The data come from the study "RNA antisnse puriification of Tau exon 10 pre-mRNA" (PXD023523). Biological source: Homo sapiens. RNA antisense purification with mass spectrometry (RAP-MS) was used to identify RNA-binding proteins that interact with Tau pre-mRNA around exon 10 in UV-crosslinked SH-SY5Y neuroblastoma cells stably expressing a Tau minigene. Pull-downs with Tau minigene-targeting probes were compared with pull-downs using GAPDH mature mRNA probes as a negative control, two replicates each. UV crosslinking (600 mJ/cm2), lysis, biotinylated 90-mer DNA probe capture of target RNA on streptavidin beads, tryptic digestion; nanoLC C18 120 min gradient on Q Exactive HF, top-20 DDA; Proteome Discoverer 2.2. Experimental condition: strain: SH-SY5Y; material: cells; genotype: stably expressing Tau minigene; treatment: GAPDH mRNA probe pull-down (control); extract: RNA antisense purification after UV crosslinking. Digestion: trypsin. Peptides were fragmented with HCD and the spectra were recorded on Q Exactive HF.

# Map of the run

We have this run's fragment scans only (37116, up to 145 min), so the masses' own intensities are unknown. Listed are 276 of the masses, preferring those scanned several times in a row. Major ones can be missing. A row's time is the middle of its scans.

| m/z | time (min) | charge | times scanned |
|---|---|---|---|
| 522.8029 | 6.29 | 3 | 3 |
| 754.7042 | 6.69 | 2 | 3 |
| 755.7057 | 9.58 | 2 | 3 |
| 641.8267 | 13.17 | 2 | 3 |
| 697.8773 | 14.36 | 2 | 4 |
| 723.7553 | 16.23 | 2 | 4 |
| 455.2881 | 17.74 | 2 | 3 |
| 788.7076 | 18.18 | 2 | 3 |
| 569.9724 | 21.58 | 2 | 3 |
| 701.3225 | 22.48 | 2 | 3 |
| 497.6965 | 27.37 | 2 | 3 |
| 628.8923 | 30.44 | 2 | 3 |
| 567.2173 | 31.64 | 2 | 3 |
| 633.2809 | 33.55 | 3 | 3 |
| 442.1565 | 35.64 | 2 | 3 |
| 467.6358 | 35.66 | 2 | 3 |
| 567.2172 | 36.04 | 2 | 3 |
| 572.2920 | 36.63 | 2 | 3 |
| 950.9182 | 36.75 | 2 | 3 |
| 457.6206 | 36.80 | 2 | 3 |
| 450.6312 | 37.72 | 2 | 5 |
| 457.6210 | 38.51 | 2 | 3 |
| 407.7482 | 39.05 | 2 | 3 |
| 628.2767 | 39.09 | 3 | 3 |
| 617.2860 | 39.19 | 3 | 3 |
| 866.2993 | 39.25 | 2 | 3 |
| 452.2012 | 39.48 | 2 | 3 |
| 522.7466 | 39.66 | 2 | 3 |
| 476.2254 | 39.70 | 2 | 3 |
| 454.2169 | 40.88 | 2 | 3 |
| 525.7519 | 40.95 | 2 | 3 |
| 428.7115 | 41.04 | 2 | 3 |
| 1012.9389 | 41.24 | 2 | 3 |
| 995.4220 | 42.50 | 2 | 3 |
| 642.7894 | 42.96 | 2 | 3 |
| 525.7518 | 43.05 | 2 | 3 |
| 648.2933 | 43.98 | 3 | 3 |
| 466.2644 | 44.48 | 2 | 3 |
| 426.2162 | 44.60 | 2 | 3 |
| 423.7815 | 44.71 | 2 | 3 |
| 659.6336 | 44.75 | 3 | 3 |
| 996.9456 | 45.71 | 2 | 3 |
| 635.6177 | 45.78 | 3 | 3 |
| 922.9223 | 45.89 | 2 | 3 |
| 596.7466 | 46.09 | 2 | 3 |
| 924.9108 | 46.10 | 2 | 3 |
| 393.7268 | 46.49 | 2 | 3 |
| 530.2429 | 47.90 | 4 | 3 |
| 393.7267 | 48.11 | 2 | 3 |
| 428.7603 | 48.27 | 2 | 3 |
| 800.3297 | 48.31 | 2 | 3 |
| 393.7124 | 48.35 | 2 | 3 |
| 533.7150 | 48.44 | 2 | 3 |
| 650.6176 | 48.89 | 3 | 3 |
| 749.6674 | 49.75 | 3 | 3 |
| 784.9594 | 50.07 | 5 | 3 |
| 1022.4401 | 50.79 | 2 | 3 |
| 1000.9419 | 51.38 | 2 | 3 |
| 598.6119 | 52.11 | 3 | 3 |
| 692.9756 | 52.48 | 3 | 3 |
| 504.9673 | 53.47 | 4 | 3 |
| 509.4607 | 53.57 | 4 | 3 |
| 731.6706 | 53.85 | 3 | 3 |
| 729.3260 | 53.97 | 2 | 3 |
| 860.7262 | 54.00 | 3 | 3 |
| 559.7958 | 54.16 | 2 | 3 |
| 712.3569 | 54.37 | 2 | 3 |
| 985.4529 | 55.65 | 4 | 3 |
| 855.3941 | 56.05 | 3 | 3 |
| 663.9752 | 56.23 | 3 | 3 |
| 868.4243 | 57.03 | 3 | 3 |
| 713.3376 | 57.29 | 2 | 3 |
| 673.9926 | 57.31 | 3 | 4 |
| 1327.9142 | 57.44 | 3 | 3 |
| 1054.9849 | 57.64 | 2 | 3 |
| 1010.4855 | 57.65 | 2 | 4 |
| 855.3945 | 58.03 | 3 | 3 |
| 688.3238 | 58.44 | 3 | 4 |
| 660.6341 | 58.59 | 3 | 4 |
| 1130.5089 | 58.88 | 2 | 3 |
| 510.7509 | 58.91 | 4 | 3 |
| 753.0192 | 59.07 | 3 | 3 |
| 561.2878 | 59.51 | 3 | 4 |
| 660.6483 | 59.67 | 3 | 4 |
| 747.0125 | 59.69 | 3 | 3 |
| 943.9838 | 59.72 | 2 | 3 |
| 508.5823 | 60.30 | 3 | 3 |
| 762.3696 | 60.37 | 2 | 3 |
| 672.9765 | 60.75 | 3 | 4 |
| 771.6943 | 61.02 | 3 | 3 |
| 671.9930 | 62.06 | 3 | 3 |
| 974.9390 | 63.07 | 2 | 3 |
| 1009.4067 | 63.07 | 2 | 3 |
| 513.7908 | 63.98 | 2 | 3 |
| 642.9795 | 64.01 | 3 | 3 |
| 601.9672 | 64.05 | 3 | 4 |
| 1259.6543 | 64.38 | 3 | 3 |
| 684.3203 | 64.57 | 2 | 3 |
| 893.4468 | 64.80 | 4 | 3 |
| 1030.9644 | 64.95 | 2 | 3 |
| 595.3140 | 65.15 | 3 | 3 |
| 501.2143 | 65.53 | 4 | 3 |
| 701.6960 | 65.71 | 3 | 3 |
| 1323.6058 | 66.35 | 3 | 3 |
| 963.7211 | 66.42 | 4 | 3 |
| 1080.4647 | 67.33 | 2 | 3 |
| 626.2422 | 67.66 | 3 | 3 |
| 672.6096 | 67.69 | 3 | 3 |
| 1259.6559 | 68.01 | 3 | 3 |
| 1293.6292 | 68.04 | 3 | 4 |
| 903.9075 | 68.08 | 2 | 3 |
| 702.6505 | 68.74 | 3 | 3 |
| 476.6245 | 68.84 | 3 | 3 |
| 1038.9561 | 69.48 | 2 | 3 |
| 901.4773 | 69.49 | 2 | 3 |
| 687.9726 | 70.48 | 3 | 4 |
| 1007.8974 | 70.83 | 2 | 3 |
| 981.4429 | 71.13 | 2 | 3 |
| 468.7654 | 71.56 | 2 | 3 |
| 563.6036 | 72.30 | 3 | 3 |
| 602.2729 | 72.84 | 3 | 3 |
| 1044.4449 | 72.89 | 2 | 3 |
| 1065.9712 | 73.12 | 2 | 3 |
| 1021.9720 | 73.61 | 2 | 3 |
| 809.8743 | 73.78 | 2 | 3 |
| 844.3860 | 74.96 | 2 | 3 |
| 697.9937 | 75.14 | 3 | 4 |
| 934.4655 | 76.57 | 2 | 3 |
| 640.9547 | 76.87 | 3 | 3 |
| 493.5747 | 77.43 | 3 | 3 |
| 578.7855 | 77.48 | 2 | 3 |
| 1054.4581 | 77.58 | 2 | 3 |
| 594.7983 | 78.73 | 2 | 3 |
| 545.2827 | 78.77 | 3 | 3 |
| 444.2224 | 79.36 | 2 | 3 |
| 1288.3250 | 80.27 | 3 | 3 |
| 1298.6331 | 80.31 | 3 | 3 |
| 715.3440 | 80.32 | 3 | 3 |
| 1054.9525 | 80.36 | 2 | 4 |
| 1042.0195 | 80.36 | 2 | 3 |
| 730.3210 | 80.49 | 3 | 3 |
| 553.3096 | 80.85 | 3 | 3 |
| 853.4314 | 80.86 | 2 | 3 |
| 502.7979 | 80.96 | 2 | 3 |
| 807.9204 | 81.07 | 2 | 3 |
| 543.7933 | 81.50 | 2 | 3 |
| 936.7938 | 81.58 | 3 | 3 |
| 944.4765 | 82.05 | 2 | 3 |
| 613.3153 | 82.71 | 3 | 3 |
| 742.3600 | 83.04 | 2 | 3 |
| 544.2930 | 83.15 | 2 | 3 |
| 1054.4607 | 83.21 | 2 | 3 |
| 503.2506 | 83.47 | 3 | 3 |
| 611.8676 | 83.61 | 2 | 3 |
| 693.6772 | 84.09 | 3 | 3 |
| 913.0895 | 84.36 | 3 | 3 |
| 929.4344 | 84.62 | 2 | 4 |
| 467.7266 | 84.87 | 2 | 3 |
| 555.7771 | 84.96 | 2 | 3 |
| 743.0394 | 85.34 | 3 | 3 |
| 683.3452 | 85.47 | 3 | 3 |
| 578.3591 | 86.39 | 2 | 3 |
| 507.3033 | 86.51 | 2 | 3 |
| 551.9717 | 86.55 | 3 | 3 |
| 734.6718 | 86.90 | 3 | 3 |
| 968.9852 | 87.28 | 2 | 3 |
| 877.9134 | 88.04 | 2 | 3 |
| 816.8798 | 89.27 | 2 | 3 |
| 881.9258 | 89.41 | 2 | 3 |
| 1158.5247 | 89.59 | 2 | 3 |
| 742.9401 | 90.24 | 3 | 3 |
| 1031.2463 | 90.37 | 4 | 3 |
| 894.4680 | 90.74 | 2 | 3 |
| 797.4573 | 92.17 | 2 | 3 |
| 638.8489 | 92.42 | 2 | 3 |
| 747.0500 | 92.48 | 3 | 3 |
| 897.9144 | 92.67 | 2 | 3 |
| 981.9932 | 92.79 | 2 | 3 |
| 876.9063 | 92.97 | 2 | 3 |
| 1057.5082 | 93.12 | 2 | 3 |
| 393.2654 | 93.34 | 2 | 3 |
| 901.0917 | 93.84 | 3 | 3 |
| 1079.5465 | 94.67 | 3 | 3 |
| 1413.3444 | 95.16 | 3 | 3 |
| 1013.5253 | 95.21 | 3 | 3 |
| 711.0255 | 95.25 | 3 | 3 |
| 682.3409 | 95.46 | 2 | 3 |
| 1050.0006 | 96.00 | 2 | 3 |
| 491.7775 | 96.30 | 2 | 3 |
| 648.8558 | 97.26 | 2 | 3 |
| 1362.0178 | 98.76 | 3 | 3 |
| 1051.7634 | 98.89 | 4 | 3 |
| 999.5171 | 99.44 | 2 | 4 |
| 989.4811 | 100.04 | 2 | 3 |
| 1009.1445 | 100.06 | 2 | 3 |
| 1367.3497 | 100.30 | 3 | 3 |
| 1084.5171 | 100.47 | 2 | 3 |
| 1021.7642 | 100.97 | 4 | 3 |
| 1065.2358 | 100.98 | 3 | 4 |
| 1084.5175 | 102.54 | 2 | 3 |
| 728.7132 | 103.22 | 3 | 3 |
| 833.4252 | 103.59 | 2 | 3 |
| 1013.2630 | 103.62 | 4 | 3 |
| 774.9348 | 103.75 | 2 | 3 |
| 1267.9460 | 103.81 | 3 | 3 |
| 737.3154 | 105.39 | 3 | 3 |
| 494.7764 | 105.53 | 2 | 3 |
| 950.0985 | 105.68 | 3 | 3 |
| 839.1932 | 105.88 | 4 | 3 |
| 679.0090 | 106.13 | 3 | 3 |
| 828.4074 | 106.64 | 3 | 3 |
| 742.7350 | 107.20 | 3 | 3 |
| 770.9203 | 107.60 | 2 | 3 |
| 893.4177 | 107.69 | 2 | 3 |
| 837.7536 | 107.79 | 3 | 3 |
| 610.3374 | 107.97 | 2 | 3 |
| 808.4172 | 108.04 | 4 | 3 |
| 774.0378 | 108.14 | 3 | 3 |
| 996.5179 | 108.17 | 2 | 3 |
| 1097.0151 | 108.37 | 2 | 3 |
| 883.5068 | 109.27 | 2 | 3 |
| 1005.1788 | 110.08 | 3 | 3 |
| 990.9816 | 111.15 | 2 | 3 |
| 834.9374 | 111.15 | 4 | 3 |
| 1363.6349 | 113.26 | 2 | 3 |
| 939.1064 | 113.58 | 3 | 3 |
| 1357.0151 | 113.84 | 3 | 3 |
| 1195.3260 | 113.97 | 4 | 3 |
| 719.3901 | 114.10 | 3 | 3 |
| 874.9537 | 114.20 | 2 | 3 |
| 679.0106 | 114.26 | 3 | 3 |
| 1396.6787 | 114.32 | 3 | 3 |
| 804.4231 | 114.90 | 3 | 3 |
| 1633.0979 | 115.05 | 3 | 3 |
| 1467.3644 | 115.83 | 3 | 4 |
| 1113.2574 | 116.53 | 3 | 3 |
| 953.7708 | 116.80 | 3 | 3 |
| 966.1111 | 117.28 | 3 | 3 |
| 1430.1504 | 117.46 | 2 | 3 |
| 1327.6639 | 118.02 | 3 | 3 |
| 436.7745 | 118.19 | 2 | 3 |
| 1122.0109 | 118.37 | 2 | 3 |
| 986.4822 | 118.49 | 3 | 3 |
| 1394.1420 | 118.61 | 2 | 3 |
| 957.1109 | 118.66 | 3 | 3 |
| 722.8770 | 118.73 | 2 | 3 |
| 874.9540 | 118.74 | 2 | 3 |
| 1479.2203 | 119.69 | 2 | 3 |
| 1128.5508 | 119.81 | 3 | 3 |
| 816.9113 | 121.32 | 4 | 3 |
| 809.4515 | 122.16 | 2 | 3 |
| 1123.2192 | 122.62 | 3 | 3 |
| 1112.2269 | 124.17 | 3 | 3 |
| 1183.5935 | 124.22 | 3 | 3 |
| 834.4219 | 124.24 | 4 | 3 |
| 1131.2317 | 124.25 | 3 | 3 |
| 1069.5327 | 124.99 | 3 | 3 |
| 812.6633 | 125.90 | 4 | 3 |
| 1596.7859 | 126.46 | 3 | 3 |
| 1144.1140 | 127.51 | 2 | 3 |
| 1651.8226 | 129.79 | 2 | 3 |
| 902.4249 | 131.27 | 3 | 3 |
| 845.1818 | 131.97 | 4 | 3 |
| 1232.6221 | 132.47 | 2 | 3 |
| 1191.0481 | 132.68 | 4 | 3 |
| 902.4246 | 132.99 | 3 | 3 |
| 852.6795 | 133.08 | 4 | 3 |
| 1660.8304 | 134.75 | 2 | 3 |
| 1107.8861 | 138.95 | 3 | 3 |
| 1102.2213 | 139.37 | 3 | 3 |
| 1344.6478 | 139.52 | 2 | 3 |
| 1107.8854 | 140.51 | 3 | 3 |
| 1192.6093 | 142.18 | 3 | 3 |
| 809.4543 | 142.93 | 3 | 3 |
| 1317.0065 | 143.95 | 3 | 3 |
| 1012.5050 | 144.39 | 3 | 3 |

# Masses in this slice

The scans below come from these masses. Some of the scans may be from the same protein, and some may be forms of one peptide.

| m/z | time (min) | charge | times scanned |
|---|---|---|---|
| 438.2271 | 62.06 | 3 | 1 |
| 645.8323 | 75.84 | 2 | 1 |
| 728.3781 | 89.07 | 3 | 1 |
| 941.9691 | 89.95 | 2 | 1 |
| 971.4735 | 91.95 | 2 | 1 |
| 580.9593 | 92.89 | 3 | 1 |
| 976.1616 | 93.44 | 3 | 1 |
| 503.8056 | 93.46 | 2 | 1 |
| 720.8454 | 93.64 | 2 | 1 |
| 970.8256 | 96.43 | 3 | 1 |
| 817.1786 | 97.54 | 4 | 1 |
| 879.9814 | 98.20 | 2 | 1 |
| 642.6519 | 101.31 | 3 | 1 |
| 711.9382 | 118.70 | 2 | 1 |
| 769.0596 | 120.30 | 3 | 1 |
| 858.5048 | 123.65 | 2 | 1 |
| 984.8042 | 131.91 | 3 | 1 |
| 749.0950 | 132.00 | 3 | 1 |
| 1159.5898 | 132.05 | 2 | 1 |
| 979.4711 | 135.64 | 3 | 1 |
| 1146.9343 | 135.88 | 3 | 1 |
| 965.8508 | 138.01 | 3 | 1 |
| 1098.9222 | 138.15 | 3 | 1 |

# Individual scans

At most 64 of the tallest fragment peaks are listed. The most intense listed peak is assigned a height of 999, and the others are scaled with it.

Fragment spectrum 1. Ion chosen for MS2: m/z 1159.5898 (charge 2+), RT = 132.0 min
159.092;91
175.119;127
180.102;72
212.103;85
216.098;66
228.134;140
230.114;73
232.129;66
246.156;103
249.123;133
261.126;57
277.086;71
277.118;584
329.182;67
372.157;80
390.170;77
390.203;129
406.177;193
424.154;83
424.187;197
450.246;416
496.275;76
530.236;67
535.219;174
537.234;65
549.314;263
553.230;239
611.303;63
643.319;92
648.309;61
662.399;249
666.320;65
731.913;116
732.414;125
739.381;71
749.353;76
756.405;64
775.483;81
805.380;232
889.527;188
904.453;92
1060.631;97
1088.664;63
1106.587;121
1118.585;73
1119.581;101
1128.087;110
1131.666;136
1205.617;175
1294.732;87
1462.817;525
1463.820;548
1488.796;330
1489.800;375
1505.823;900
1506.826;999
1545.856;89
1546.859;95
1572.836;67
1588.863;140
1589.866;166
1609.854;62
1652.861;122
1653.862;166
Proposed peptide: EFFEIM(ox)PNYAK(carb)NIIVGFAR, fairly confident
Interpreted peaks: 175.119 (y(1)) | 212.103 (int. PN) | 228.134 (int. NI) | 246.156 (y(2)) | 249.123 (a(2)) | 261.126 (int. IM(ox)) | 277.118 (b(2)) | 372.157 (int. EIM(ox)-H2O) | 390.170 (int. EIM(ox)) | 390.203 (int. FEI) | 406.177 (b(3)-H2O) | 424.187 (b(3)) | 450.246 (y(4)) | 535.219 (b(4)-H2O) | 549.314 (y(5)) | 553.230 (b(4)) | 648.309 (b(5)-H2O) | 662.399 (y(6)) | 666.320 (b(5)) | 749.353 (b(6)-CH4SO) | 775.483 (y(7)) | 889.527 (y(8)) | 1060.631 (y(9)) | 1131.666 (y(10)) | 1294.732 (y(11)) | 1488.796 (y(13)-NH3) | 1489.800 (y(13)-NH3 iso1) | 1505.823 (y(13)) | 1506.826 (y(13) iso1) | 1588.863 (y(14)-CH4SO) | 1589.866 (y(14)-CH4SO iso1) | 1652.861 (y(14)) | 1653.862 (y(14) iso1)

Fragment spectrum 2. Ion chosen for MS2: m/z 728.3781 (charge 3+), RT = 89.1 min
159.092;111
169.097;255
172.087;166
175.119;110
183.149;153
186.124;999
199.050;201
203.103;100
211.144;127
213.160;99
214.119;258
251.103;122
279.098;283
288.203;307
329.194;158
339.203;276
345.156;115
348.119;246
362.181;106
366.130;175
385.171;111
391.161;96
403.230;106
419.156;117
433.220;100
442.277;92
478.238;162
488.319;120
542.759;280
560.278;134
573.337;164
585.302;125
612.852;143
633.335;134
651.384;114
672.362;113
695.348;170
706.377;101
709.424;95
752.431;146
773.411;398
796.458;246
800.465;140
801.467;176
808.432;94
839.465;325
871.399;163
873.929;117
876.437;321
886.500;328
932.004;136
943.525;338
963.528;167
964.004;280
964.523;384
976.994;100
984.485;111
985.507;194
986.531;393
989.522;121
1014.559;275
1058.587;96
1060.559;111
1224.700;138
Proposed peptide: NVTKDHIM(ox)EIFSTYGK(carb)IK, tentative; or NVTKDHIM(ox)EIFSTYGKIK(carb), doubtful
Interpreted peaks, assuming the first: 186.124 (a(2)) | 214.119 (b(2)) | 478.238 (b(8)^2+) | 488.319 (y(4)) | 542.759 (b(9)^2+) | 651.384 (y(5)) | 695.348 (b(6)) | 752.431 (y(6)) | 808.432 (b(7)) | 839.465 (y(7)) | 976.994 (y(16)-NH3^2+) | 985.507 (y(16)^2+) | 986.531 (y(8))

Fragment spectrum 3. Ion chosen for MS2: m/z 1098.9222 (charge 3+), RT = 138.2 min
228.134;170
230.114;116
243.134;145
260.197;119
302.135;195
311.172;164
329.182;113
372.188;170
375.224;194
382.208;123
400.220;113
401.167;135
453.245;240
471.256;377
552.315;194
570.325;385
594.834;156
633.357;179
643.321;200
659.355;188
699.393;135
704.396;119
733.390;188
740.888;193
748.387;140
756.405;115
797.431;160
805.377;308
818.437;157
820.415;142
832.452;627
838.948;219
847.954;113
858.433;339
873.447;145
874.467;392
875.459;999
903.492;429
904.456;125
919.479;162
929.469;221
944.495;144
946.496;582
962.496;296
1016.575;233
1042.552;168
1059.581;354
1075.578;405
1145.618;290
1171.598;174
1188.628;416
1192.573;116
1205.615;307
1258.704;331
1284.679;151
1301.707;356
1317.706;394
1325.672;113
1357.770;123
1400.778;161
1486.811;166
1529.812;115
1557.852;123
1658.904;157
Proposed peptide: VGATAAVYSAAILEYLTAEVLELAGNASK(carb)DLK, fairly confident
Interpreted peaks: 228.134 (b(3)) | 230.114 (int. GAT) | 243.134 (int. LE) | 260.197 (y(2)) | 302.135 (int. TAE) | 311.172 (b(4)-H2O) | 329.182 (b(4)) | 375.224 (y(3)) | 382.208 (b(5)-H2O) | 400.220 (b(5)) | 453.245 (b(6)-H2O) | 471.256 (b(6)) | 552.315 (b(7)-H2O) | 570.325 (b(7)) | 633.357 (y(5)) | 704.396 (y(6)) | 733.390 (b(8)) | 756.405 (y(14)-H2O^2+) | 818.437 (y(7)) | 820.415 (b(9)) | 858.433 (y(8)-NH3) | 873.447 (b(10)-H2O) | 875.459 (y(8)) | 929.469 (y(9)-NH3) | 946.496 (y(9)) | 962.496 (b(11)) | 1042.552 (y(10)-NH3) | 1059.581 (y(10)) | 1075.578 (b(12)) | 1171.598 (y(11)-NH3) | 1188.628 (y(11)) | 1284.679 (y(12)-NH3) | 1301.707 (y(12)) | 1317.706 (b(14)) | 1400.778 (y(13)) | 1529.812 (y(14))

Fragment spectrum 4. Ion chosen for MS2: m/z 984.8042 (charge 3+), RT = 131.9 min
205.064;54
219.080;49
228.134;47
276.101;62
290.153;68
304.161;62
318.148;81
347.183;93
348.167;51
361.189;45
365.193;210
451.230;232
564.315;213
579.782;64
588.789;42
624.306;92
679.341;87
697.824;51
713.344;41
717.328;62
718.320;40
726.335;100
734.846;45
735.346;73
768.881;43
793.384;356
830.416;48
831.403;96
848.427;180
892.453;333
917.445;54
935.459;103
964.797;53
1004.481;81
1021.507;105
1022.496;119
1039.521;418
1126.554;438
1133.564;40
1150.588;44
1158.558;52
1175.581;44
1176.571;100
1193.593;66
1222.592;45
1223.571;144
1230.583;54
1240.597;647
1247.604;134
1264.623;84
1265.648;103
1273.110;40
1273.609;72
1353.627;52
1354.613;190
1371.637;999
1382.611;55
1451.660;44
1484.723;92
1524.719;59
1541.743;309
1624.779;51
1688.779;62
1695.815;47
Proposed peptide: QVHPDTGISSK(carb)AM(ox)GIMNSFVNDIFER, fairly confident
Interpreted peaks: 205.064 (int. M(ox)G) | 219.080 (int. AM(ox)) | 228.134 (b(2)) | 276.101 (int. AM(ox)G) | 304.161 (y(2)) | 318.148 (int. M(ox)GI) | 347.183 (b(3)-H2O) | 348.167 (b(3)-NH3) | 361.189 (int. FVN) | 365.193 (b(3)) | 451.230 (y(3)) | 564.315 (y(4)) | 588.789 (b(11)-NH3^2+) | 624.306 (b(12)-NH3^2+) | 679.341 (y(5)) | 697.824 (b(13)-NH3^2+) | 717.328 (b(7)-H2O) | 718.320 (b(7)-NH3) | 726.335 (b(14)-NH3^2+) | 734.846 (b(14)^2+) | 735.346 (b(7)) | 793.384 (y(6)) | 830.416 (b(8)-H2O) | 831.403 (b(8)-NH3) | 848.427 (b(8)) | 892.453 (y(7)) | 917.445 (b(9)-H2O) | 935.459 (b(9)) | 1004.481 (b(10)-H2O) | 1021.507 (y(8)-H2O) | 1022.496 (b(10)) | 1039.521 (y(8)) | 1126.554 (y(9)) | 1175.581 (b(11)-H2O) | 1176.571 (b(11)-NH3) | 1193.593 (b(11)) | 1222.592 (y(10)-H2O) | 1223.571 (y(10)-NH3) | 1240.597 (y(10)) | 1247.604 (b(12)-NH3) | 1264.623 (b(12)) | 1353.627 (y(11)-H2O) | 1354.613 (y(11)-NH3) | 1371.637 (y(11)) | 1451.660 (b(14)-NH3) | 1484.723 (y(12)) | 1524.719 (y(13)-NH3) | 1541.743 (y(13)) | 1624.779 (y(14)-CH4SO) | 1688.779 (y(14)) | 1695.815 (y(15)-CH4SO)

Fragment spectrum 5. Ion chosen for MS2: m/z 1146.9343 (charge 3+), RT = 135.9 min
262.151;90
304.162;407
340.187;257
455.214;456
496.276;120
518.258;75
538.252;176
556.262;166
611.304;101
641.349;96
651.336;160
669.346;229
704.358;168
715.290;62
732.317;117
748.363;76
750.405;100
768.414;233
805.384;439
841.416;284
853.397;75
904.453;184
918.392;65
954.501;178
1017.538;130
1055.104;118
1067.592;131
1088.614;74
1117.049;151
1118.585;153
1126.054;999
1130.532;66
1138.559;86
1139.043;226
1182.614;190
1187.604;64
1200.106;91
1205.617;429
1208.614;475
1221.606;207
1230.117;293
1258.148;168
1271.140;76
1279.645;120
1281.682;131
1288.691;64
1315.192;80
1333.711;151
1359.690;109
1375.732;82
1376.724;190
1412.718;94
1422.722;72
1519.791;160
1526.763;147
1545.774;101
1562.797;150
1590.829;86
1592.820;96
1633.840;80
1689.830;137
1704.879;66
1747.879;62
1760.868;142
Proposed peptide: LVPELDTIVPLESTK(carb)AYNMVDIIHSVVDER, leaning
Interpreted peaks: 304.162 (y(2)) | 340.187 (int. PEL) | 455.214 (int. PELD) | 518.258 (y(4)) | 556.262 (int. PELDT) | 641.349 (y(11)^2+) | 669.346 (int. PELDTI) | 704.358 (y(6)) | 750.405 (b(7)-H2O) | 768.414 (b(7)) | 841.416 (y(7)) | 954.501 (y(8)) | 1067.592 (y(9)) | 1182.614 (y(10)) | 1221.606 (y(21)-NH3^2+) | 1230.117 (y(21)^2+) | 1271.140 (y(22)-NH3^2+) | 1279.645 (y(22)^2+) | 1281.682 (y(11)) | 1412.718 (y(12)) | 1526.763 (y(13)) | 1689.830 (y(14)) | 1760.868 (y(15))

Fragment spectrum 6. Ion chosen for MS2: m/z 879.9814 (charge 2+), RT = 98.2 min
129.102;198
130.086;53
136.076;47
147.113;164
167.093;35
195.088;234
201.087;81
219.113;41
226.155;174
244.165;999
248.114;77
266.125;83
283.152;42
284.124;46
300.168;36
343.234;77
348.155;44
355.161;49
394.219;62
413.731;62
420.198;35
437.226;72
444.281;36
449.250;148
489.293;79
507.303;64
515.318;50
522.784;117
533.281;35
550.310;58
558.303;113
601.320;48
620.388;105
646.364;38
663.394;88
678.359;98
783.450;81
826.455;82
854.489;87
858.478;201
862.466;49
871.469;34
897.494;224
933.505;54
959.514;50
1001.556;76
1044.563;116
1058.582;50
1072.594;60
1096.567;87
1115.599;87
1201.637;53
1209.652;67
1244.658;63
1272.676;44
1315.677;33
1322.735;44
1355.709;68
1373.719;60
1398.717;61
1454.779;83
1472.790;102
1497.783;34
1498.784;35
Proposed peptide: not identified

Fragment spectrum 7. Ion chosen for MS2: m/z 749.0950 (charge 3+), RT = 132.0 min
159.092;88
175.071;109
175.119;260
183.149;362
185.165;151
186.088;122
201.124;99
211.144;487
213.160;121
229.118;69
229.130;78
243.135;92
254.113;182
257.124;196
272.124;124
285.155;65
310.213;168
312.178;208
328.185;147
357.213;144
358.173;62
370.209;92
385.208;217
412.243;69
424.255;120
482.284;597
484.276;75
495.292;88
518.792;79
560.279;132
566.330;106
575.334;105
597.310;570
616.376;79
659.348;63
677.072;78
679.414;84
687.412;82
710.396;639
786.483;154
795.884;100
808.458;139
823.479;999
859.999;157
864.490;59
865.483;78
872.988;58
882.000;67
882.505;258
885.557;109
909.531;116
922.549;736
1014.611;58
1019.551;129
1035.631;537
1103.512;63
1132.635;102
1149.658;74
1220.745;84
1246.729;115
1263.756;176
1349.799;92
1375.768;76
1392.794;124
Proposed peptide: SSPLVNAALEGK(carb)LVLLDGIHR, fairly confident
Interpreted peaks: 175.071 (b(2)) | 175.119 (y(1)) | 183.149 (int. PL-CO) | 185.165 (int. LV-CO) | 186.088 (int. NA) | 201.124 (int. LD-CO) | 211.144 (int. PL) | 213.160 (int. LV) | 229.118 (int. LD) | 229.130 (int. GK(carb)) | 243.135 (int. LE) | 254.113 (b(3)-H2O) | 257.124 (int. NAA) | 272.124 (b(3)) | 285.155 (int. VNA) | 310.213 (int. PLV) | 312.178 (y(2)) | 357.213 (a(4)) | 358.173 (int. EGK(carb)) | 370.209 (int. NAAL) | 385.208 (b(4)) | 412.243 (y(7)^2+) | 424.255 (int. PLVN) | 482.284 (y(4)) | 484.276 (b(5)) | 495.292 (int. PLVNA) | 566.330 (int. PLVNAA) | 597.310 (y(5)) | 710.396 (y(6)) | 823.479 (y(7)) | 872.988 (y(16)-NH3^2+) | 882.505 (b(17)^2+) | 922.549 (y(8)) | 1035.631 (y(9)) | 1246.729 (y(11)-NH3) | 1263.756 (y(11)) | 1375.768 (y(12)-NH3) | 1392.794 (y(12))

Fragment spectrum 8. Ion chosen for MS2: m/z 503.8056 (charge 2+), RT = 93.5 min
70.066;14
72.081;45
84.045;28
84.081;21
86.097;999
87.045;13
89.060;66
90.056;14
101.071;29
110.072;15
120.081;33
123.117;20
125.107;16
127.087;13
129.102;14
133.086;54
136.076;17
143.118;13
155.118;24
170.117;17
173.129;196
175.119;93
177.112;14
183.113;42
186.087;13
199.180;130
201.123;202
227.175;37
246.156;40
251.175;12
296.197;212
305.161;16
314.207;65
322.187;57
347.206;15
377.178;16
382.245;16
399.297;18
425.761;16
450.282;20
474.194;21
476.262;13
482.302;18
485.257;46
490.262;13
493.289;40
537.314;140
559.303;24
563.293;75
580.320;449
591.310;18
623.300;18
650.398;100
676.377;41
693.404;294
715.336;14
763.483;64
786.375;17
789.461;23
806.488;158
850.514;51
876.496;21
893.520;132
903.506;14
Proposed peptide: LSLISK(carb)FR, fairly confident
Interpreted peaks: 86.097 (imm(L/I)) | 120.081 (imm(F)) | 173.129 (a(2)) | 175.119 (y(1)) | 183.113 (b(2)-H2O) | 199.180 (int. LI-CO) | 201.123 (b(2)) | 227.175 (int. LI) | 296.197 (b(3)-H2O) | 305.161 (y(2)-NH3) | 314.207 (b(3)) | 322.187 (y(2)) | 347.206 (y(5)^2+) | 476.262 (y(3)-NH3) | 493.289 (y(3)) | 563.293 (y(4)-NH3) | 580.320 (y(4)) | 676.377 (y(5)-NH3) | 693.404 (y(5)) | 789.461 (y(6)-NH3) | 806.488 (y(6)) | 876.496 (y(7)-NH3) | 893.520 (y(7))

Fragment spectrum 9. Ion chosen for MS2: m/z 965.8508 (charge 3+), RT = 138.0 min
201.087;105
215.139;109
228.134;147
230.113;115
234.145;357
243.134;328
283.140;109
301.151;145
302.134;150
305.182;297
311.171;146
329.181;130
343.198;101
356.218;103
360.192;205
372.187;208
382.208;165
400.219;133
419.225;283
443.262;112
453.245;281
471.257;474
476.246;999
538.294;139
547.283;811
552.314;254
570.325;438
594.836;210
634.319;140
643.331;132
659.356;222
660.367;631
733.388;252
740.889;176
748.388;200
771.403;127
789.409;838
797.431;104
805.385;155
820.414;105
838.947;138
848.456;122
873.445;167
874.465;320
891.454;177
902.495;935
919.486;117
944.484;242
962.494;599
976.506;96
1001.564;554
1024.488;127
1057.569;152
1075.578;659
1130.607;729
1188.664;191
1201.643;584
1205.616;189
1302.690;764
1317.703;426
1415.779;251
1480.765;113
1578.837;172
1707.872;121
Compared with scan 3, this peptide measures about 399.21 Da lighter. The peaks in common include scan 3's b(5), b(6), b(7), b(8), b(9), b(11), b(12) and b(14). Shifted by that mass: scan 3's y(5) to 234.145 (y(2) here), y(6) to 305.182 (y(3) here), y(7) to 419.225 (y(4) here), y(8) to 476.246 (y(5) here), y(9) to 547.283 (y(6) here).
Proposed peptide: VGATAAVYSAAILEYLTAEVLELAGNASK, confident
Interpreted peaks: 201.087 (int. AE) | 215.139 (int. LT) | 228.134 (b(3)) | 230.113 (y(5)-NH3^2+) | 234.145 (y(2)) | 243.134 (int. LE) | 301.151 (int. GATA) | 302.134 (int. TAE) | 305.182 (y(3)) | 311.171 (b(4)-H2O) | 329.181 (b(4)) | 343.198 (int. TAAV) | 356.218 (int. ILE) | 382.208 (b(5)-H2O) | 400.219 (b(5)) | 419.225 (y(4)) | 443.262 (a(6)) | 453.245 (b(6)-H2O) | 471.257 (b(6)) | 476.246 (y(5)) | 547.283 (y(6)) | 552.314 (b(7)-H2O) | 570.325 (b(7)) | 660.367 (y(7)) | 733.388 (b(8)) | 771.403 (y(8)-H2O) | 789.409 (y(8)) | 820.414 (b(9)) | 873.445 (b(10)-H2O) | 891.454 (b(10)) | 902.495 (y(9)) | 944.484 (b(11)-H2O) | 962.494 (b(11)) | 1001.564 (y(10)) | 1057.569 (b(12)-H2O) | 1075.578 (b(12)) | 1130.607 (y(11)) | 1188.664 (b(13)) | 1201.643 (y(12)) | 1302.690 (y(13)) | 1317.703 (b(14)) | 1415.779 (y(14)) | 1480.765 (b(15)) | 1578.837 (y(15)) | 1707.872 (y(16))

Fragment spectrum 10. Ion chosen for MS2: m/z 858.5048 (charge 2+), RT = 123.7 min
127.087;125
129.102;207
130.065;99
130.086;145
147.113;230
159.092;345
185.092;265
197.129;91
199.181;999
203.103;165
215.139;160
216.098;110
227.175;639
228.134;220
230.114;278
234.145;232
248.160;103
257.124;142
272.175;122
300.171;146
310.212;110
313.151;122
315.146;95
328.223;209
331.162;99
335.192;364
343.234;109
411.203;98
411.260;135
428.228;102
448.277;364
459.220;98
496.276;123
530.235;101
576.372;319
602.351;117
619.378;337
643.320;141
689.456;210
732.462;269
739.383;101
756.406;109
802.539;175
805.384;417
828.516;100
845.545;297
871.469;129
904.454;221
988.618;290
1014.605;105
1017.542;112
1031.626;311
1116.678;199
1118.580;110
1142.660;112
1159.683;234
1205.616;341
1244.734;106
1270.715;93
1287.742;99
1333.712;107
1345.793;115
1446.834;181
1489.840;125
Proposed peptide: LITTQQWLIK(carb)LTSK, fairly confident
Interpreted peaks: 129.102 (y(1)-H2O) | 130.086 (y(1)-NH3) | 147.113 (y(1)) | 159.092 (imm(W)) | 185.092 (int. TT-H2O) | 197.129 (int. IT-H2O) | 199.181 (a(2)) | 203.103 (int. TT) | 215.139 (int. IT) | 227.175 (b(2)) | 230.114 (int. TQ) | 234.145 (y(2)) | 257.124 (int. QQ) | 272.175 (int. WL-CO) | 300.171 (int. WL) | 310.212 (b(3)-H2O) | 313.151 (int. TTQ-H2O) | 315.146 (int. QW) | 328.223 (b(3)) | 331.162 (int. TTQ) | 335.192 (y(3)) | 411.260 (b(4)-H2O) | 428.228 (int. QWL) | 448.277 (y(4)) | 459.220 (int. TTQQ) | 602.351 (y(5)-NH3) | 619.378 (y(5)) | 732.462 (y(6)) | 828.516 (y(7)-NH3) | 845.545 (y(7)) | 871.469 (b(7)) | 1014.605 (y(8)-NH3) | 1031.626 (y(8)) | 1142.660 (y(9)-NH3) | 1159.683 (y(9)) | 1270.715 (y(10)-NH3) | 1287.742 (y(10)) | 1489.840 (y(12))

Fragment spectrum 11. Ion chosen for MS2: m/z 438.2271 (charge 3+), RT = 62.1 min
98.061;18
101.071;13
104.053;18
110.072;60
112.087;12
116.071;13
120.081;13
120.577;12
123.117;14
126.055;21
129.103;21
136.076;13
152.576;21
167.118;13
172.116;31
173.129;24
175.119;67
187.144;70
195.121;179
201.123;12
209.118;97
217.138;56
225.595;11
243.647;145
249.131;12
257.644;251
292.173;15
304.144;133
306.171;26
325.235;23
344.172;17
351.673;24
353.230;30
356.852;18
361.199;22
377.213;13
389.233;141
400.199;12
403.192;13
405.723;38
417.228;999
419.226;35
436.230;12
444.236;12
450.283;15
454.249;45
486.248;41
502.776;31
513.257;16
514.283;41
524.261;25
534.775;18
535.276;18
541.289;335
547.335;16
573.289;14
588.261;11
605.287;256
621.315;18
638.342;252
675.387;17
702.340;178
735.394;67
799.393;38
Proposed peptide: RM(ox)LPPPPM(ox)WR, confident
Interpreted peaks: 104.053 (imm(M)) | 112.087 (imm(R-NH3)) | 152.576 (b(2)^2+) | 175.119 (y(1)) | 209.118 (b(3)^2+) | 249.131 (b(4)-NH3^2+) | 257.644 (b(4)^2+) | 304.144 (b(2)) | 306.171 (b(5)^2+) | 344.172 (y(2)-NH3) | 351.673 (y(5)^2+) | 353.230 (b(3)-CH4SO) | 361.199 (y(2)) | 389.233 (a(3)) | 400.199 (y(6)^2+) | 417.228 (b(3)) | 444.236 (y(3)-CH4SO) | 450.283 (b(4)-CH4SO) | 514.283 (b(4)) | 541.289 (y(4)-CH4SO) | 547.335 (b(5)-CH4SO) | 588.261 (y(4)-NH3) | 605.287 (y(4)) | 638.342 (y(5)-CH4SO) | 702.340 (y(5)) | 735.394 (y(6)-CH4SO) | 799.393 (y(6))

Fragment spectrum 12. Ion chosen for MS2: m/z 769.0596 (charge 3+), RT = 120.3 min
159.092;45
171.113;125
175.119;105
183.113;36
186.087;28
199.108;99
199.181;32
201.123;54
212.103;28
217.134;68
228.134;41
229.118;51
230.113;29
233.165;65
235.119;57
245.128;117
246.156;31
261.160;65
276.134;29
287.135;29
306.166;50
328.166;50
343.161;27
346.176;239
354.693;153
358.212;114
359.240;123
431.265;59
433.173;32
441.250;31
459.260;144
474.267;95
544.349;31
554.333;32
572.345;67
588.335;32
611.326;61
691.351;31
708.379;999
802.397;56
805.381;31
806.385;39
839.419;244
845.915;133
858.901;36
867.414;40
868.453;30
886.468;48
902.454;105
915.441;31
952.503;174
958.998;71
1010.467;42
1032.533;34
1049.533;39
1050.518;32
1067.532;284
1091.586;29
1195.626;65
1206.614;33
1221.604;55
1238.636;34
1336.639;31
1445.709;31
Proposed peptide: no confident match

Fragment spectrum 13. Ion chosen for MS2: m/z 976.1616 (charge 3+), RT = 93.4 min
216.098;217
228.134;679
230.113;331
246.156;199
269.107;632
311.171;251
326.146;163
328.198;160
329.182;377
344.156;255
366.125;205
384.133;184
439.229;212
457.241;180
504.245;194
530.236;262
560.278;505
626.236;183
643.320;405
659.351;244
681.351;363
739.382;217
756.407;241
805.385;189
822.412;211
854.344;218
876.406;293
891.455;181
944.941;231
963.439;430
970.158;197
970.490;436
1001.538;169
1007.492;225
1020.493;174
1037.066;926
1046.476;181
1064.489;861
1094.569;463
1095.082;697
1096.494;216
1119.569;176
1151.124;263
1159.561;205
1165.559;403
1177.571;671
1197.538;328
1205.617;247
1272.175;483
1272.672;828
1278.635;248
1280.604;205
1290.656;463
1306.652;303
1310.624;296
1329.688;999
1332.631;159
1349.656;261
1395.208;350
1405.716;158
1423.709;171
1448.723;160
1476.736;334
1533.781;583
Proposed peptide: unassigned

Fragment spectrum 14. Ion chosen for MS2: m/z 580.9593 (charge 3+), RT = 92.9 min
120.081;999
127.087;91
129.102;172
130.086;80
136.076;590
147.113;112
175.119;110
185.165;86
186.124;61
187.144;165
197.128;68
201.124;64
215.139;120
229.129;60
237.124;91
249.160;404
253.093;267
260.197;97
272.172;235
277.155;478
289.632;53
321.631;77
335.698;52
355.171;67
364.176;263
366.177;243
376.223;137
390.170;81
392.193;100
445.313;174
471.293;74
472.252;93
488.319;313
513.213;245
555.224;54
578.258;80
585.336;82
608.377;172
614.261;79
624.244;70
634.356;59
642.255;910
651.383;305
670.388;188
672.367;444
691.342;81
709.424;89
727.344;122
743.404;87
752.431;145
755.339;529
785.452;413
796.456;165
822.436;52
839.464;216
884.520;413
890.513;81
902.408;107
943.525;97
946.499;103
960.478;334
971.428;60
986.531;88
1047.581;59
Proposed peptide: DHIM(ox)EIFSTYGK(carb)IK, fairly confident
Interpreted peaks: 120.081 (imm(F)) | 129.102 (y(1)-H2O) | 130.086 (y(1)-NH3) | 136.076 (imm(Y)) | 147.113 (y(1)) | 229.129 (int. GK(carb)) | 253.093 (b(2)) | 260.197 (y(2)) | 321.631 (b(5)^2+) | 366.177 (b(3)) | 390.170 (int. IM(ox)E) | 392.193 (int. YGK(carb)) | 471.293 (y(4)-NH3) | 488.319 (y(4)) | 513.213 (b(4)) | 578.258 (b(5)-CH4SO) | 614.261 (a(5)) | 624.244 (b(5)-H2O) | 634.356 (y(5)-NH3) | 642.255 (b(5)) | 651.383 (y(5)) | 691.342 (b(6)-CH4SO) | 727.344 (a(6)) | 752.431 (y(6)) | 755.339 (b(6)) | 822.436 (y(7)-NH3) | 839.464 (y(7)) | 902.408 (b(7)) | 971.428 (b(8)-H2O) | 986.531 (y(8))

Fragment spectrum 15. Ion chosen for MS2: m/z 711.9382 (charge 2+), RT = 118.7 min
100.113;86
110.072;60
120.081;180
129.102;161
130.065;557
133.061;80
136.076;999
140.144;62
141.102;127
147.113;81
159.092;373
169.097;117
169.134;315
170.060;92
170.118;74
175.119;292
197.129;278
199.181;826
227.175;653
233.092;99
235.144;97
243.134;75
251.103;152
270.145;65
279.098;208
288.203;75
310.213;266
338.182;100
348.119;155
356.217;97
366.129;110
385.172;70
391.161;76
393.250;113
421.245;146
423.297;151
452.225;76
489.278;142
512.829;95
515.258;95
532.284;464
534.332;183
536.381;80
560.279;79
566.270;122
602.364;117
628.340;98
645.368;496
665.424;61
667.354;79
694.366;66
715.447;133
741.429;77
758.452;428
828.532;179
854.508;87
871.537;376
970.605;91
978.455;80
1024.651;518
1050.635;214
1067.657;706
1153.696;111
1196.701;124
Proposed peptide: LLEPVLLLGK(carb)ER, fairly confident
Interpreted peaks: 169.134 (int. PV-CO) | 175.119 (y(1)) | 197.129 (int. PV) | 199.181 (a(2)) | 227.175 (b(2)) | 243.134 (int. LE) | 310.213 (int. PVL) | 356.217 (b(3)) | 423.297 (int. PVLL) | 515.258 (y(4)-NH3) | 532.284 (y(4)) | 534.332 (y(9)^2+) | 536.381 (int. PVLLL) | 628.340 (y(5)-NH3) | 645.368 (y(5)) | 665.424 (b(6)) | 741.429 (y(6)-NH3) | 758.452 (y(6)) | 854.508 (y(7)-NH3) | 871.537 (y(7)) | 970.605 (y(8)) | 1050.635 (y(9)-NH3) | 1067.657 (y(9)) | 1196.701 (y(10))

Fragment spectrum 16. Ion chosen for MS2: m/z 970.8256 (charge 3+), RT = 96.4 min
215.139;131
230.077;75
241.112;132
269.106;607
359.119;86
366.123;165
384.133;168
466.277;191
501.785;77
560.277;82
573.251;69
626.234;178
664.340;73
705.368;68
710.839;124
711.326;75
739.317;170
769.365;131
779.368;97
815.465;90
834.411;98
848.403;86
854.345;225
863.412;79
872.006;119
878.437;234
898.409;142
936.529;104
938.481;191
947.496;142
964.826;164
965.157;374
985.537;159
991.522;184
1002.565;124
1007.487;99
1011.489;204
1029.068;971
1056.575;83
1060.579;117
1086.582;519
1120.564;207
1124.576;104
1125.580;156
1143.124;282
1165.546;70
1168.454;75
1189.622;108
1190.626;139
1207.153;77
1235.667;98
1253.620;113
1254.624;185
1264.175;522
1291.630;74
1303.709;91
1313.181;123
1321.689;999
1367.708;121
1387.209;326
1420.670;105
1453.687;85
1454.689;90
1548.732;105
Proposed peptide: HMDGGQIDGQEITATAVLAPWPRPPPR, confident
Interpreted peaks: 215.139 (int. IT) | 230.077 (int. DGG) | 241.112 (a(2)) | 269.106 (b(2)) | 366.123 (b(3)-H2O) | 384.133 (b(3)) | 466.277 (y(4)) | 501.785 (y(8)^2+) | 626.234 (b(6)) | 711.326 (a(7)) | 739.317 (b(7)) | 815.465 (y(15)^2+) | 854.345 (b(8)) | 872.006 (y(16)^2+) | 936.529 (y(17)^2+) | 964.826 (prec-H2O^3+) | 965.157 (prec-NH3^3+) | 985.537 (y(8)-NH3) | 1002.565 (y(8)) | 1029.068 (y(19)^2+) | 1056.575 (y(9)-NH3) | 1086.582 (y(20)^2+) | 1143.124 (y(21)^2+) | 1207.153 (y(22)^2+) | 1235.667 (y(23)^2+) | 1264.175 (y(24)^2+) | 1313.181 (y(25)-NH3^2+) | 1321.689 (y(25)^2+) | 1387.209 (y(26)^2+)

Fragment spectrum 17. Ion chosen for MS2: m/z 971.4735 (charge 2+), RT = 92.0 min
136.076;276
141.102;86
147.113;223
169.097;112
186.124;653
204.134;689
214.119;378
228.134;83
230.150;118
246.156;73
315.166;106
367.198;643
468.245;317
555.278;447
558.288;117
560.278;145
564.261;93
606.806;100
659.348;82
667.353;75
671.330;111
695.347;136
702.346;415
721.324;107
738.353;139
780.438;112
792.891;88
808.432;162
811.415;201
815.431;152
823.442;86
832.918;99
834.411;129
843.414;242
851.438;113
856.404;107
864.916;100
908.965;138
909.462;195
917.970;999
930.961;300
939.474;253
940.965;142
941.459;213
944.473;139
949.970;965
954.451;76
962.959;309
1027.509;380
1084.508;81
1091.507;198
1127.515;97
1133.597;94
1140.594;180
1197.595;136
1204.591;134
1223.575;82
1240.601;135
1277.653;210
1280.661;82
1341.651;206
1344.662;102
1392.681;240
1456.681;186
Proposed peptide: NVTK(carb)DHIM(ox)EIFSTYGK, fairly confident
Interpreted peaks: 136.076 (imm(Y)) | 147.113 (y(1)) | 186.124 (a(2)) | 204.134 (y(2)) | 214.119 (b(2)) | 315.166 (b(3)) | 367.198 (y(3)) | 468.245 (y(4)) | 555.278 (y(5)) | 564.261 (b(9)^2+) | 671.330 (y(11)^2+) | 702.346 (y(6)) | 721.324 (b(6)-NH3) | 738.353 (b(6)) | 815.431 (y(7)) | 823.442 (a(7)) | 832.918 (y(14)-CH4SO^2+) | 834.411 (b(7)-NH3) | 851.438 (b(7)) | 856.404 (y(14)-NH3^2+) | 864.916 (y(14)^2+) | 939.474 (prec-CH4SO^2+) | 944.473 (y(8)) | 962.959 (prec-NH3^2+) | 1027.509 (y(9)-CH4SO) | 1091.507 (y(9)) | 1127.515 (b(9)) | 1140.594 (y(10)-CH4SO) | 1204.591 (y(10)) | 1223.575 (b(10)-NH3) | 1240.601 (b(10)) | 1277.653 (y(11)-CH4SO) | 1341.651 (y(11)) | 1392.681 (y(12)-CH4SO) | 1456.681 (y(12))

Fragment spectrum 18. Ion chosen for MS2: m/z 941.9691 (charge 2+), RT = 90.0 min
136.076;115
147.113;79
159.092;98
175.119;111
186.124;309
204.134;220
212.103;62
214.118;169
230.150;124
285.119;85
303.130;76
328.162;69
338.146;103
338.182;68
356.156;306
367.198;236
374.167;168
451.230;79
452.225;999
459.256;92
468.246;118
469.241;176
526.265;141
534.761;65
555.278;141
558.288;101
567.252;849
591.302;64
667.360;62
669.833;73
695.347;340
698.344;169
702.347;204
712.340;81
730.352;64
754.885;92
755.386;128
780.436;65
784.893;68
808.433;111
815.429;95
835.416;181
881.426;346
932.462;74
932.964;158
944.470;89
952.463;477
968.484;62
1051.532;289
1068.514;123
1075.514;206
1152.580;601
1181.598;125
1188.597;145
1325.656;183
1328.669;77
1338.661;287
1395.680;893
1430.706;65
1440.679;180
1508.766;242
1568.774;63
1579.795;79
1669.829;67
Against scan 17, this peptide measures about 59.01 Da lighter. Shared peaks include scan 17's y(1), y(2), y(3), y(4), y(5), y(6), y(7) and y(8). Moved by the same mass, divided by the ion's charge: that scan's b(9) to 1068.514, b(9)^2+ to 534.761, b(10) to 1181.598, y(14)^2+ to 835.416.
Proposed peptide: NVTKDHIMEIFSTYGK, confident
Interpreted peaks: 136.076 (imm(Y)) | 147.113 (y(1)) | 186.124 (a(2)) | 204.134 (y(2)) | 214.118 (b(2)) | 367.198 (y(3)) | 468.246 (y(4)) | 534.761 (b(9)^2+) | 555.278 (y(5)) | 558.288 (b(5)) | 591.302 (b(10)^2+) | 695.347 (b(6)) | 702.347 (y(6)) | 780.436 (a(7)) | 784.893 (y(13)^2+) | 808.433 (b(7)) | 815.429 (y(7)) | 835.416 (y(14)^2+) | 932.964 (prec-H2O^2+) | 944.470 (y(8)) | 1068.514 (b(9)) | 1075.514 (y(9)) | 1181.598 (b(10)) | 1188.597 (y(10)) | 1325.656 (y(11)) | 1328.669 (b(11)) | 1440.679 (y(12)) | 1568.774 (y(13)) | 1669.829 (y(14))

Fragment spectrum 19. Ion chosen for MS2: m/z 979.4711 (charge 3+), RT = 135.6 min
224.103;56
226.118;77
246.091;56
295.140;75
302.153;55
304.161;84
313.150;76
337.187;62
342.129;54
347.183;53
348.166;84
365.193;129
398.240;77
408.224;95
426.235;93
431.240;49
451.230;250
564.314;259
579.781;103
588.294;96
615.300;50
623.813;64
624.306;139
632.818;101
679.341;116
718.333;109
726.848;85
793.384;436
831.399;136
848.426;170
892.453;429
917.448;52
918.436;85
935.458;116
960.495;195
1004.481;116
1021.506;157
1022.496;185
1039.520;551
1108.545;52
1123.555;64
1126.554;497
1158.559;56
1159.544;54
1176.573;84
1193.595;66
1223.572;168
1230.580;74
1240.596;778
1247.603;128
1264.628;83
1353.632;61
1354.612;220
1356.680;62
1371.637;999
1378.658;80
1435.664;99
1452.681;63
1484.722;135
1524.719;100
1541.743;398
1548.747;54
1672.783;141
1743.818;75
Relative to scan 4, this peptide measures about 16.00 Da lighter. Recurring here: scan 4's y(6), y(7), y(8), y(9), y(10), y(11), y(12) and y(13). Moved by the same mass, divided by the ion's charge: that scan's b(14)^2+ to 726.848, y(14) to 1672.783.
Proposed peptide: QVHPDTGISSK(carb)AMGIMNSFVNDIFER, fairly confident
Interpreted peaks: 226.118 (y(3)^2+) | 246.091 (int. MN) | 302.153 (int. MGI) | 304.161 (y(2)) | 347.183 (b(3)-H2O) | 348.166 (b(3)-NH3) | 365.193 (b(3)) | 451.230 (y(3)) | 564.314 (y(4)) | 588.294 (b(11)-H2O^2+) | 623.813 (b(12)-H2O^2+) | 624.306 (b(12)-NH3^2+) | 632.818 (b(12)^2+) | 679.341 (y(5)) | 718.333 (b(14)-NH3^2+) | 726.848 (b(14)^2+) | 793.384 (y(6)) | 831.399 (b(8)-NH3) | 848.426 (b(8)) | 892.453 (y(7)) | 917.448 (b(9)-H2O) | 918.436 (b(9)-NH3) | 935.458 (b(9)) | 1004.481 (b(10)-H2O) | 1021.506 (y(8)-H2O) | 1022.496 (b(10)) | 1039.520 (y(8)) | 1108.545 (y(9)-H2O) | 1126.554 (y(9)) | 1176.573 (b(11)-NH3) | 1193.595 (b(11)) | 1223.572 (y(10)-NH3) | 1240.596 (y(10)) | 1247.603 (b(12)-NH3) | 1264.628 (b(12)) | 1353.632 (y(11)-H2O) | 1354.612 (y(11)-NH3) | 1371.637 (y(11)) | 1435.664 (b(14)-NH3) | 1452.681 (b(14)) | 1484.722 (y(12)) | 1524.719 (y(13)-NH3) | 1541.743 (y(13)) | 1548.747 (b(15)-NH3) | 1672.783 (y(14)) | 1743.818 (y(15))

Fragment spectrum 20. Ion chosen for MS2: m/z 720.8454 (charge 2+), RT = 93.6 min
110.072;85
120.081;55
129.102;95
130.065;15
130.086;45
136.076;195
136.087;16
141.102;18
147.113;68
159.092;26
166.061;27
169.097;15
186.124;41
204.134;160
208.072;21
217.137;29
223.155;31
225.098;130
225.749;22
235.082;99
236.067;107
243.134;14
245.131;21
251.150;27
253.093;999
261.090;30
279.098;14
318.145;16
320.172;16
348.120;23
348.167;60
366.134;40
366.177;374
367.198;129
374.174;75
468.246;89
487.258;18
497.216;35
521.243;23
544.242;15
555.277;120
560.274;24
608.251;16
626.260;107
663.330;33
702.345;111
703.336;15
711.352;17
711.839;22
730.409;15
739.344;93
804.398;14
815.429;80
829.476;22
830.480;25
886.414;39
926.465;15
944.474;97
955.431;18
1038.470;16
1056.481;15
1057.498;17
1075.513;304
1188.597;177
Relative to scan 18, this peptide measures about 442.25 Da lighter. The peaks in common include scan 18's y(3), y(4), y(5), y(6), y(7), y(8), y(9) and y(10). Moved by the same mass: that scan's b(6) to 253.093 (b(2) here), b(7) to 366.177 (b(3) here), b(9) to 626.260 (b(5) here), b(10) to 739.344 (b(6) here), b(11) to 886.414 (b(7) here).
Proposed peptide: DHIMEIFSTYGK, confident
Interpreted peaks: 110.072 (imm(H)) | 120.081 (imm(F)) | 129.102 (y(1)-H2O) | 130.086 (y(1)-NH3) | 136.076 (imm(Y)) | 147.113 (y(1)) | 186.124 (y(2)-H2O) | 204.134 (y(2)) | 217.137 (int. IM-CO) | 223.155 (int. HI-CO) | 225.098 (a(2)) | 235.082 (b(2)-H2O) | 243.134 (int. EI) | 245.131 (int. IM) | 251.150 (int. HI) | 253.093 (b(2)) | 261.090 (int. ME) | 348.167 (b(3)-H2O) | 366.177 (b(3)) | 367.198 (y(3)) | 374.174 (int. IME) | 468.246 (y(4)) | 487.258 (int. IMEI) | 497.216 (b(4)) | 521.243 (int. MEIF) | 555.277 (y(5)) | 608.251 (b(5)-H2O) | 626.260 (b(5)) | 663.330 (y(11)^2+) | 702.345 (y(6)) | 711.352 (a(6)) | 711.839 (prec-H2O^2+) | 739.344 (b(6)) | 815.429 (y(7)) | 886.414 (b(7)) | 926.465 (y(8)-H2O) | 944.474 (y(8)) | 955.431 (b(8)-H2O) | 1056.481 (b(9)-H2O) | 1057.498 (y(9)-H2O) | 1075.513 (y(9)) | 1188.597 (y(10))

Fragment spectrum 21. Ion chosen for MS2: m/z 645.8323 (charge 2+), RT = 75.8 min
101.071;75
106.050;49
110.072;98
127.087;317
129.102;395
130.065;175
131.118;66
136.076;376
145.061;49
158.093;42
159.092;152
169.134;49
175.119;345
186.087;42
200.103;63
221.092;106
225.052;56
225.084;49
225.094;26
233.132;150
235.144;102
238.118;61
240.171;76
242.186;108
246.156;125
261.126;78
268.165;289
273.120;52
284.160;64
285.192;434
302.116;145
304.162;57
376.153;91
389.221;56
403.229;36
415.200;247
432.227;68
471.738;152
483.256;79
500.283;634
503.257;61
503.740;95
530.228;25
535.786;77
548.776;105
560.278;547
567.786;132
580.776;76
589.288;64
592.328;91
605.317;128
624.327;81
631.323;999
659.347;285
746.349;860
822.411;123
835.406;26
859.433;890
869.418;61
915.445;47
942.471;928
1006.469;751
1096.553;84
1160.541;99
Proposed peptide: IK(carb)M(ox)IDMPVER, fairly confident
Interpreted peaks: 158.093 (y(1)-NH3) | 175.119 (y(1)) | 233.132 (int. M(ox)I-CO) | 261.126 (int. M(ox)I) | 268.165 (b(2)-NH3) | 285.192 (b(2)) | 304.162 (y(2)) | 376.153 (int. M(ox)ID) | 403.229 (y(3)) | 415.200 (b(3)-NH3) | 432.227 (b(3)) | 471.738 (y(8)-CH4SO^2+) | 483.256 (y(4)-NH3) | 500.283 (y(4)) | 503.740 (y(8)^2+) | 580.776 (y(9)-NH3^2+) | 589.288 (y(9)^2+) | 631.323 (y(5)) | 746.349 (y(6)) | 859.433 (y(7)) | 942.471 (y(8)-CH4SO) | 1006.469 (y(8)) | 1160.541 (y(9)-NH3)

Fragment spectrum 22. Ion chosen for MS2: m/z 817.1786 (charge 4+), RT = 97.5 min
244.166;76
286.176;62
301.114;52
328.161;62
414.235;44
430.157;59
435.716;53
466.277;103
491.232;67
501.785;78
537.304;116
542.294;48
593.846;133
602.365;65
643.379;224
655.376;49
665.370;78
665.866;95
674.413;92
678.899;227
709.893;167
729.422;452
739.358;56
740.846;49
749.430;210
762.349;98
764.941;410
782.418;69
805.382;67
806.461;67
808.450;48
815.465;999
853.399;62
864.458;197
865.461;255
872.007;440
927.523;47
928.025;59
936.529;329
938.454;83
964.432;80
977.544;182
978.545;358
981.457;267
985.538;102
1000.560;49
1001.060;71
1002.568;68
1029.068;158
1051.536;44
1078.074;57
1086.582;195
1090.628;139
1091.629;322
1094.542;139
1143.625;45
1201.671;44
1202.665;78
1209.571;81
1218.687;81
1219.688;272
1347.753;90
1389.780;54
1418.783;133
Compared with scan 16, this peptide measures about 355.23 Da heavier. Recurring here: scan 16's y(4), y(8), y(8)^2+, y(15)^2+, y(16)^2+, y(17)^2+, y(19)^2+ and y(20)^2+. Shifted by that mass: that scan's b(3) to 739.358 (b(6) here), b(6) to 981.457 (b(9) here), b(7) to 1094.542 (b(10) here), b(8) to 1209.571 (b(11) here).
Proposed peptide: ALK(carb)HMDGGQIDGQEITATAVLAPWPRPPPR, fairly confident
Interpreted peaks: 286.176 (int. ITA) | 301.114 (int. DGQ) | 430.157 (int. DGQE) | 466.277 (y(4)) | 491.232 (b(9)^2+) | 501.785 (y(8)^2+) | 537.304 (y(9)^2+) | 593.846 (y(10)^2+) | 643.379 (y(11)^2+) | 678.899 (y(12)^2+) | 729.422 (y(13)^2+) | 739.358 (b(6)) | 762.349 (b(14)^2+) | 764.941 (y(14)^2+) | 806.461 (y(15)-H2O^2+) | 815.465 (y(15)^2+) | 853.399 (b(8)) | 872.007 (y(16)^2+) | 927.523 (y(17)-H2O^2+) | 928.025 (y(17)-H2O^2+ iso1) | 936.529 (y(17)^2+) | 964.432 (b(9)-NH3) | 981.457 (b(9)) | 985.538 (y(8)-NH3) | 1000.560 (y(18)^2+) | 1001.060 (y(18)^2+ iso1) | 1002.568 (y(8)) | 1029.068 (y(19)^2+) | 1078.074 (y(20)-NH3^2+) | 1086.582 (y(20)^2+) | 1094.542 (b(10)) | 1209.571 (b(11))

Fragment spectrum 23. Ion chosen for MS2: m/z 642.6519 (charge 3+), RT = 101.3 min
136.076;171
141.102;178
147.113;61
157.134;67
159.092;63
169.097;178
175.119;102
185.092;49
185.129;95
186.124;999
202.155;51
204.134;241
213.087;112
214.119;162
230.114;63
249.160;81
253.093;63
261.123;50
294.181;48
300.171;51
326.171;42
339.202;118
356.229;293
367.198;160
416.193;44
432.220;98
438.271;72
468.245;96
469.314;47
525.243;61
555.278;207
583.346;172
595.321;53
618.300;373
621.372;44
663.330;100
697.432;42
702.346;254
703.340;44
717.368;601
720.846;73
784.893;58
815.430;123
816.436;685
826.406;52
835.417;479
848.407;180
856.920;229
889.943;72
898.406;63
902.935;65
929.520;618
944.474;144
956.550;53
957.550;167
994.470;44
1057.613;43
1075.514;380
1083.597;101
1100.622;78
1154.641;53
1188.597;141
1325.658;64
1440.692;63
Compared with scan 17, this peptide measures about 16.00 Da lighter. The peaks in common include scan 17's y(1), y(2), y(3), y(4), y(5), y(6), y(7) and y(8). Shifted by that mass, divided by the ion's charge: that scan's y(9) to 1075.514, y(10) to 1188.597, y(11) to 1325.658, y(11)^2+ to 663.330, y(12) to 1440.692.
Proposed peptide: NVTK(carb)DHIMEIFSTYGK, fairly confident
Interpreted peaks: 136.076 (imm(Y)) | 147.113 (y(1)) | 186.124 (a(2)) | 204.134 (y(2)) | 214.119 (b(2)) | 367.198 (y(3)) | 468.245 (y(4)) | 525.243 (int. TK(carb)DH) | 555.278 (y(5)) | 663.330 (y(11)^2+) | 702.346 (y(6)) | 720.846 (y(12)^2+) | 815.430 (y(7)) | 848.407 (y(14)-NH3^2+) | 856.920 (y(14)^2+) | 944.474 (y(8)) | 1075.514 (y(9)) | 1188.597 (y(10)) | 1325.658 (y(11)) | 1440.692 (y(12))

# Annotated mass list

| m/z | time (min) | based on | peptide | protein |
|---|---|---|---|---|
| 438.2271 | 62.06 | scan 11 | RM(ox)LPPPPM(ox)WR | RNPS1 |
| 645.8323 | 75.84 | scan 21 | IK(carb)M(ox)IDMPVER | RNPS1 |
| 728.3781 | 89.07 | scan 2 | NVTKDHIM(ox)EIFSTYGK(carb)IK (site uncertain) | RNPS1 |
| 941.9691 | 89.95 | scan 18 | NVTKDHIMEIFSTYGK | RNPS1 |
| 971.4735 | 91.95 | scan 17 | NVTK(carb)DHIM(ox)EIFSTYGK | RNPS1 |
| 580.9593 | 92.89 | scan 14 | DHIM(ox)EIFSTYGK(carb)IK | RNPS1 |
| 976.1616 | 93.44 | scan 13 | unknown | - |
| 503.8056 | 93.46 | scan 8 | LSLISK(carb)FR | HADHB (or a close relative) |
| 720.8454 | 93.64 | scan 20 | DHIMEIFSTYGK | RNPS1 |
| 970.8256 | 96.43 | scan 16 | HMDGGQIDGQEITATAVLAPWPRPPPR | RNPS1 |
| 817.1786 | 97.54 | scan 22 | ALK(carb)HMDGGQIDGQEITATAVLAPWPRPPPR | RNPS1 |
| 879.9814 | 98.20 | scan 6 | unknown | - |
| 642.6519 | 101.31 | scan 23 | NVTK(carb)DHIMEIFSTYGK | RNPS1 |
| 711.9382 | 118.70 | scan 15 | LLEPVLLLGK(carb)ER | RPS16 |
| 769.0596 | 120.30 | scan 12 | unknown | - |
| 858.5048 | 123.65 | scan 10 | LITTQQWLIK(carb)LTSK | MT-ATP6 |
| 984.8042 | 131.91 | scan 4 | QVHPDTGISSK(carb)AM(ox)GIMNSFVNDIFER | H2BC26 (or a close relative) |
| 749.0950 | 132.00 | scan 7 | SSPLVNAALEGK(carb)LVLLDGIHR | VWA8 |
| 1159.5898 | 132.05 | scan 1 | EFFEIM(ox)PNYAK(carb)NIIVGFAR | PCCB |
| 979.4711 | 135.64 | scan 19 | QVHPDTGISSK(carb)AMGIMNSFVNDIFER | H2BC26 (or a close relative) |
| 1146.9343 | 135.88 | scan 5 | LVPELDTIVPLESTK(carb)AYNMVDIIHSVVDER (uncertain) | PCCB, if the peptide is right |
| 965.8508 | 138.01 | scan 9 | VGATAAVYSAAILEYLTAEVLELAGNASK | H2AZ1 (or a close relative) |
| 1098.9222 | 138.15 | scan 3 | VGATAAVYSAAILEYLTAEVLELAGNASK(carb)DLK | H2AZ1 (or a close relative) |

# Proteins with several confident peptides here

- Scans 2, 11, 14, 16, 17, 18, 20, 21, 22 and 23: 8 peptides of RNA-binding protein with serine-rich domain 1 (RNPS1, Q15287). These scans cover residues 171-196, 219-248 and 255-264 of its 305 residues.
- Scans 3 and 9: 2 peptides of Histone H2A.Z (H2AZ1, P0C0S5). These scans cover residues 47-78 of its 128 residues. Each could also come from a close relative.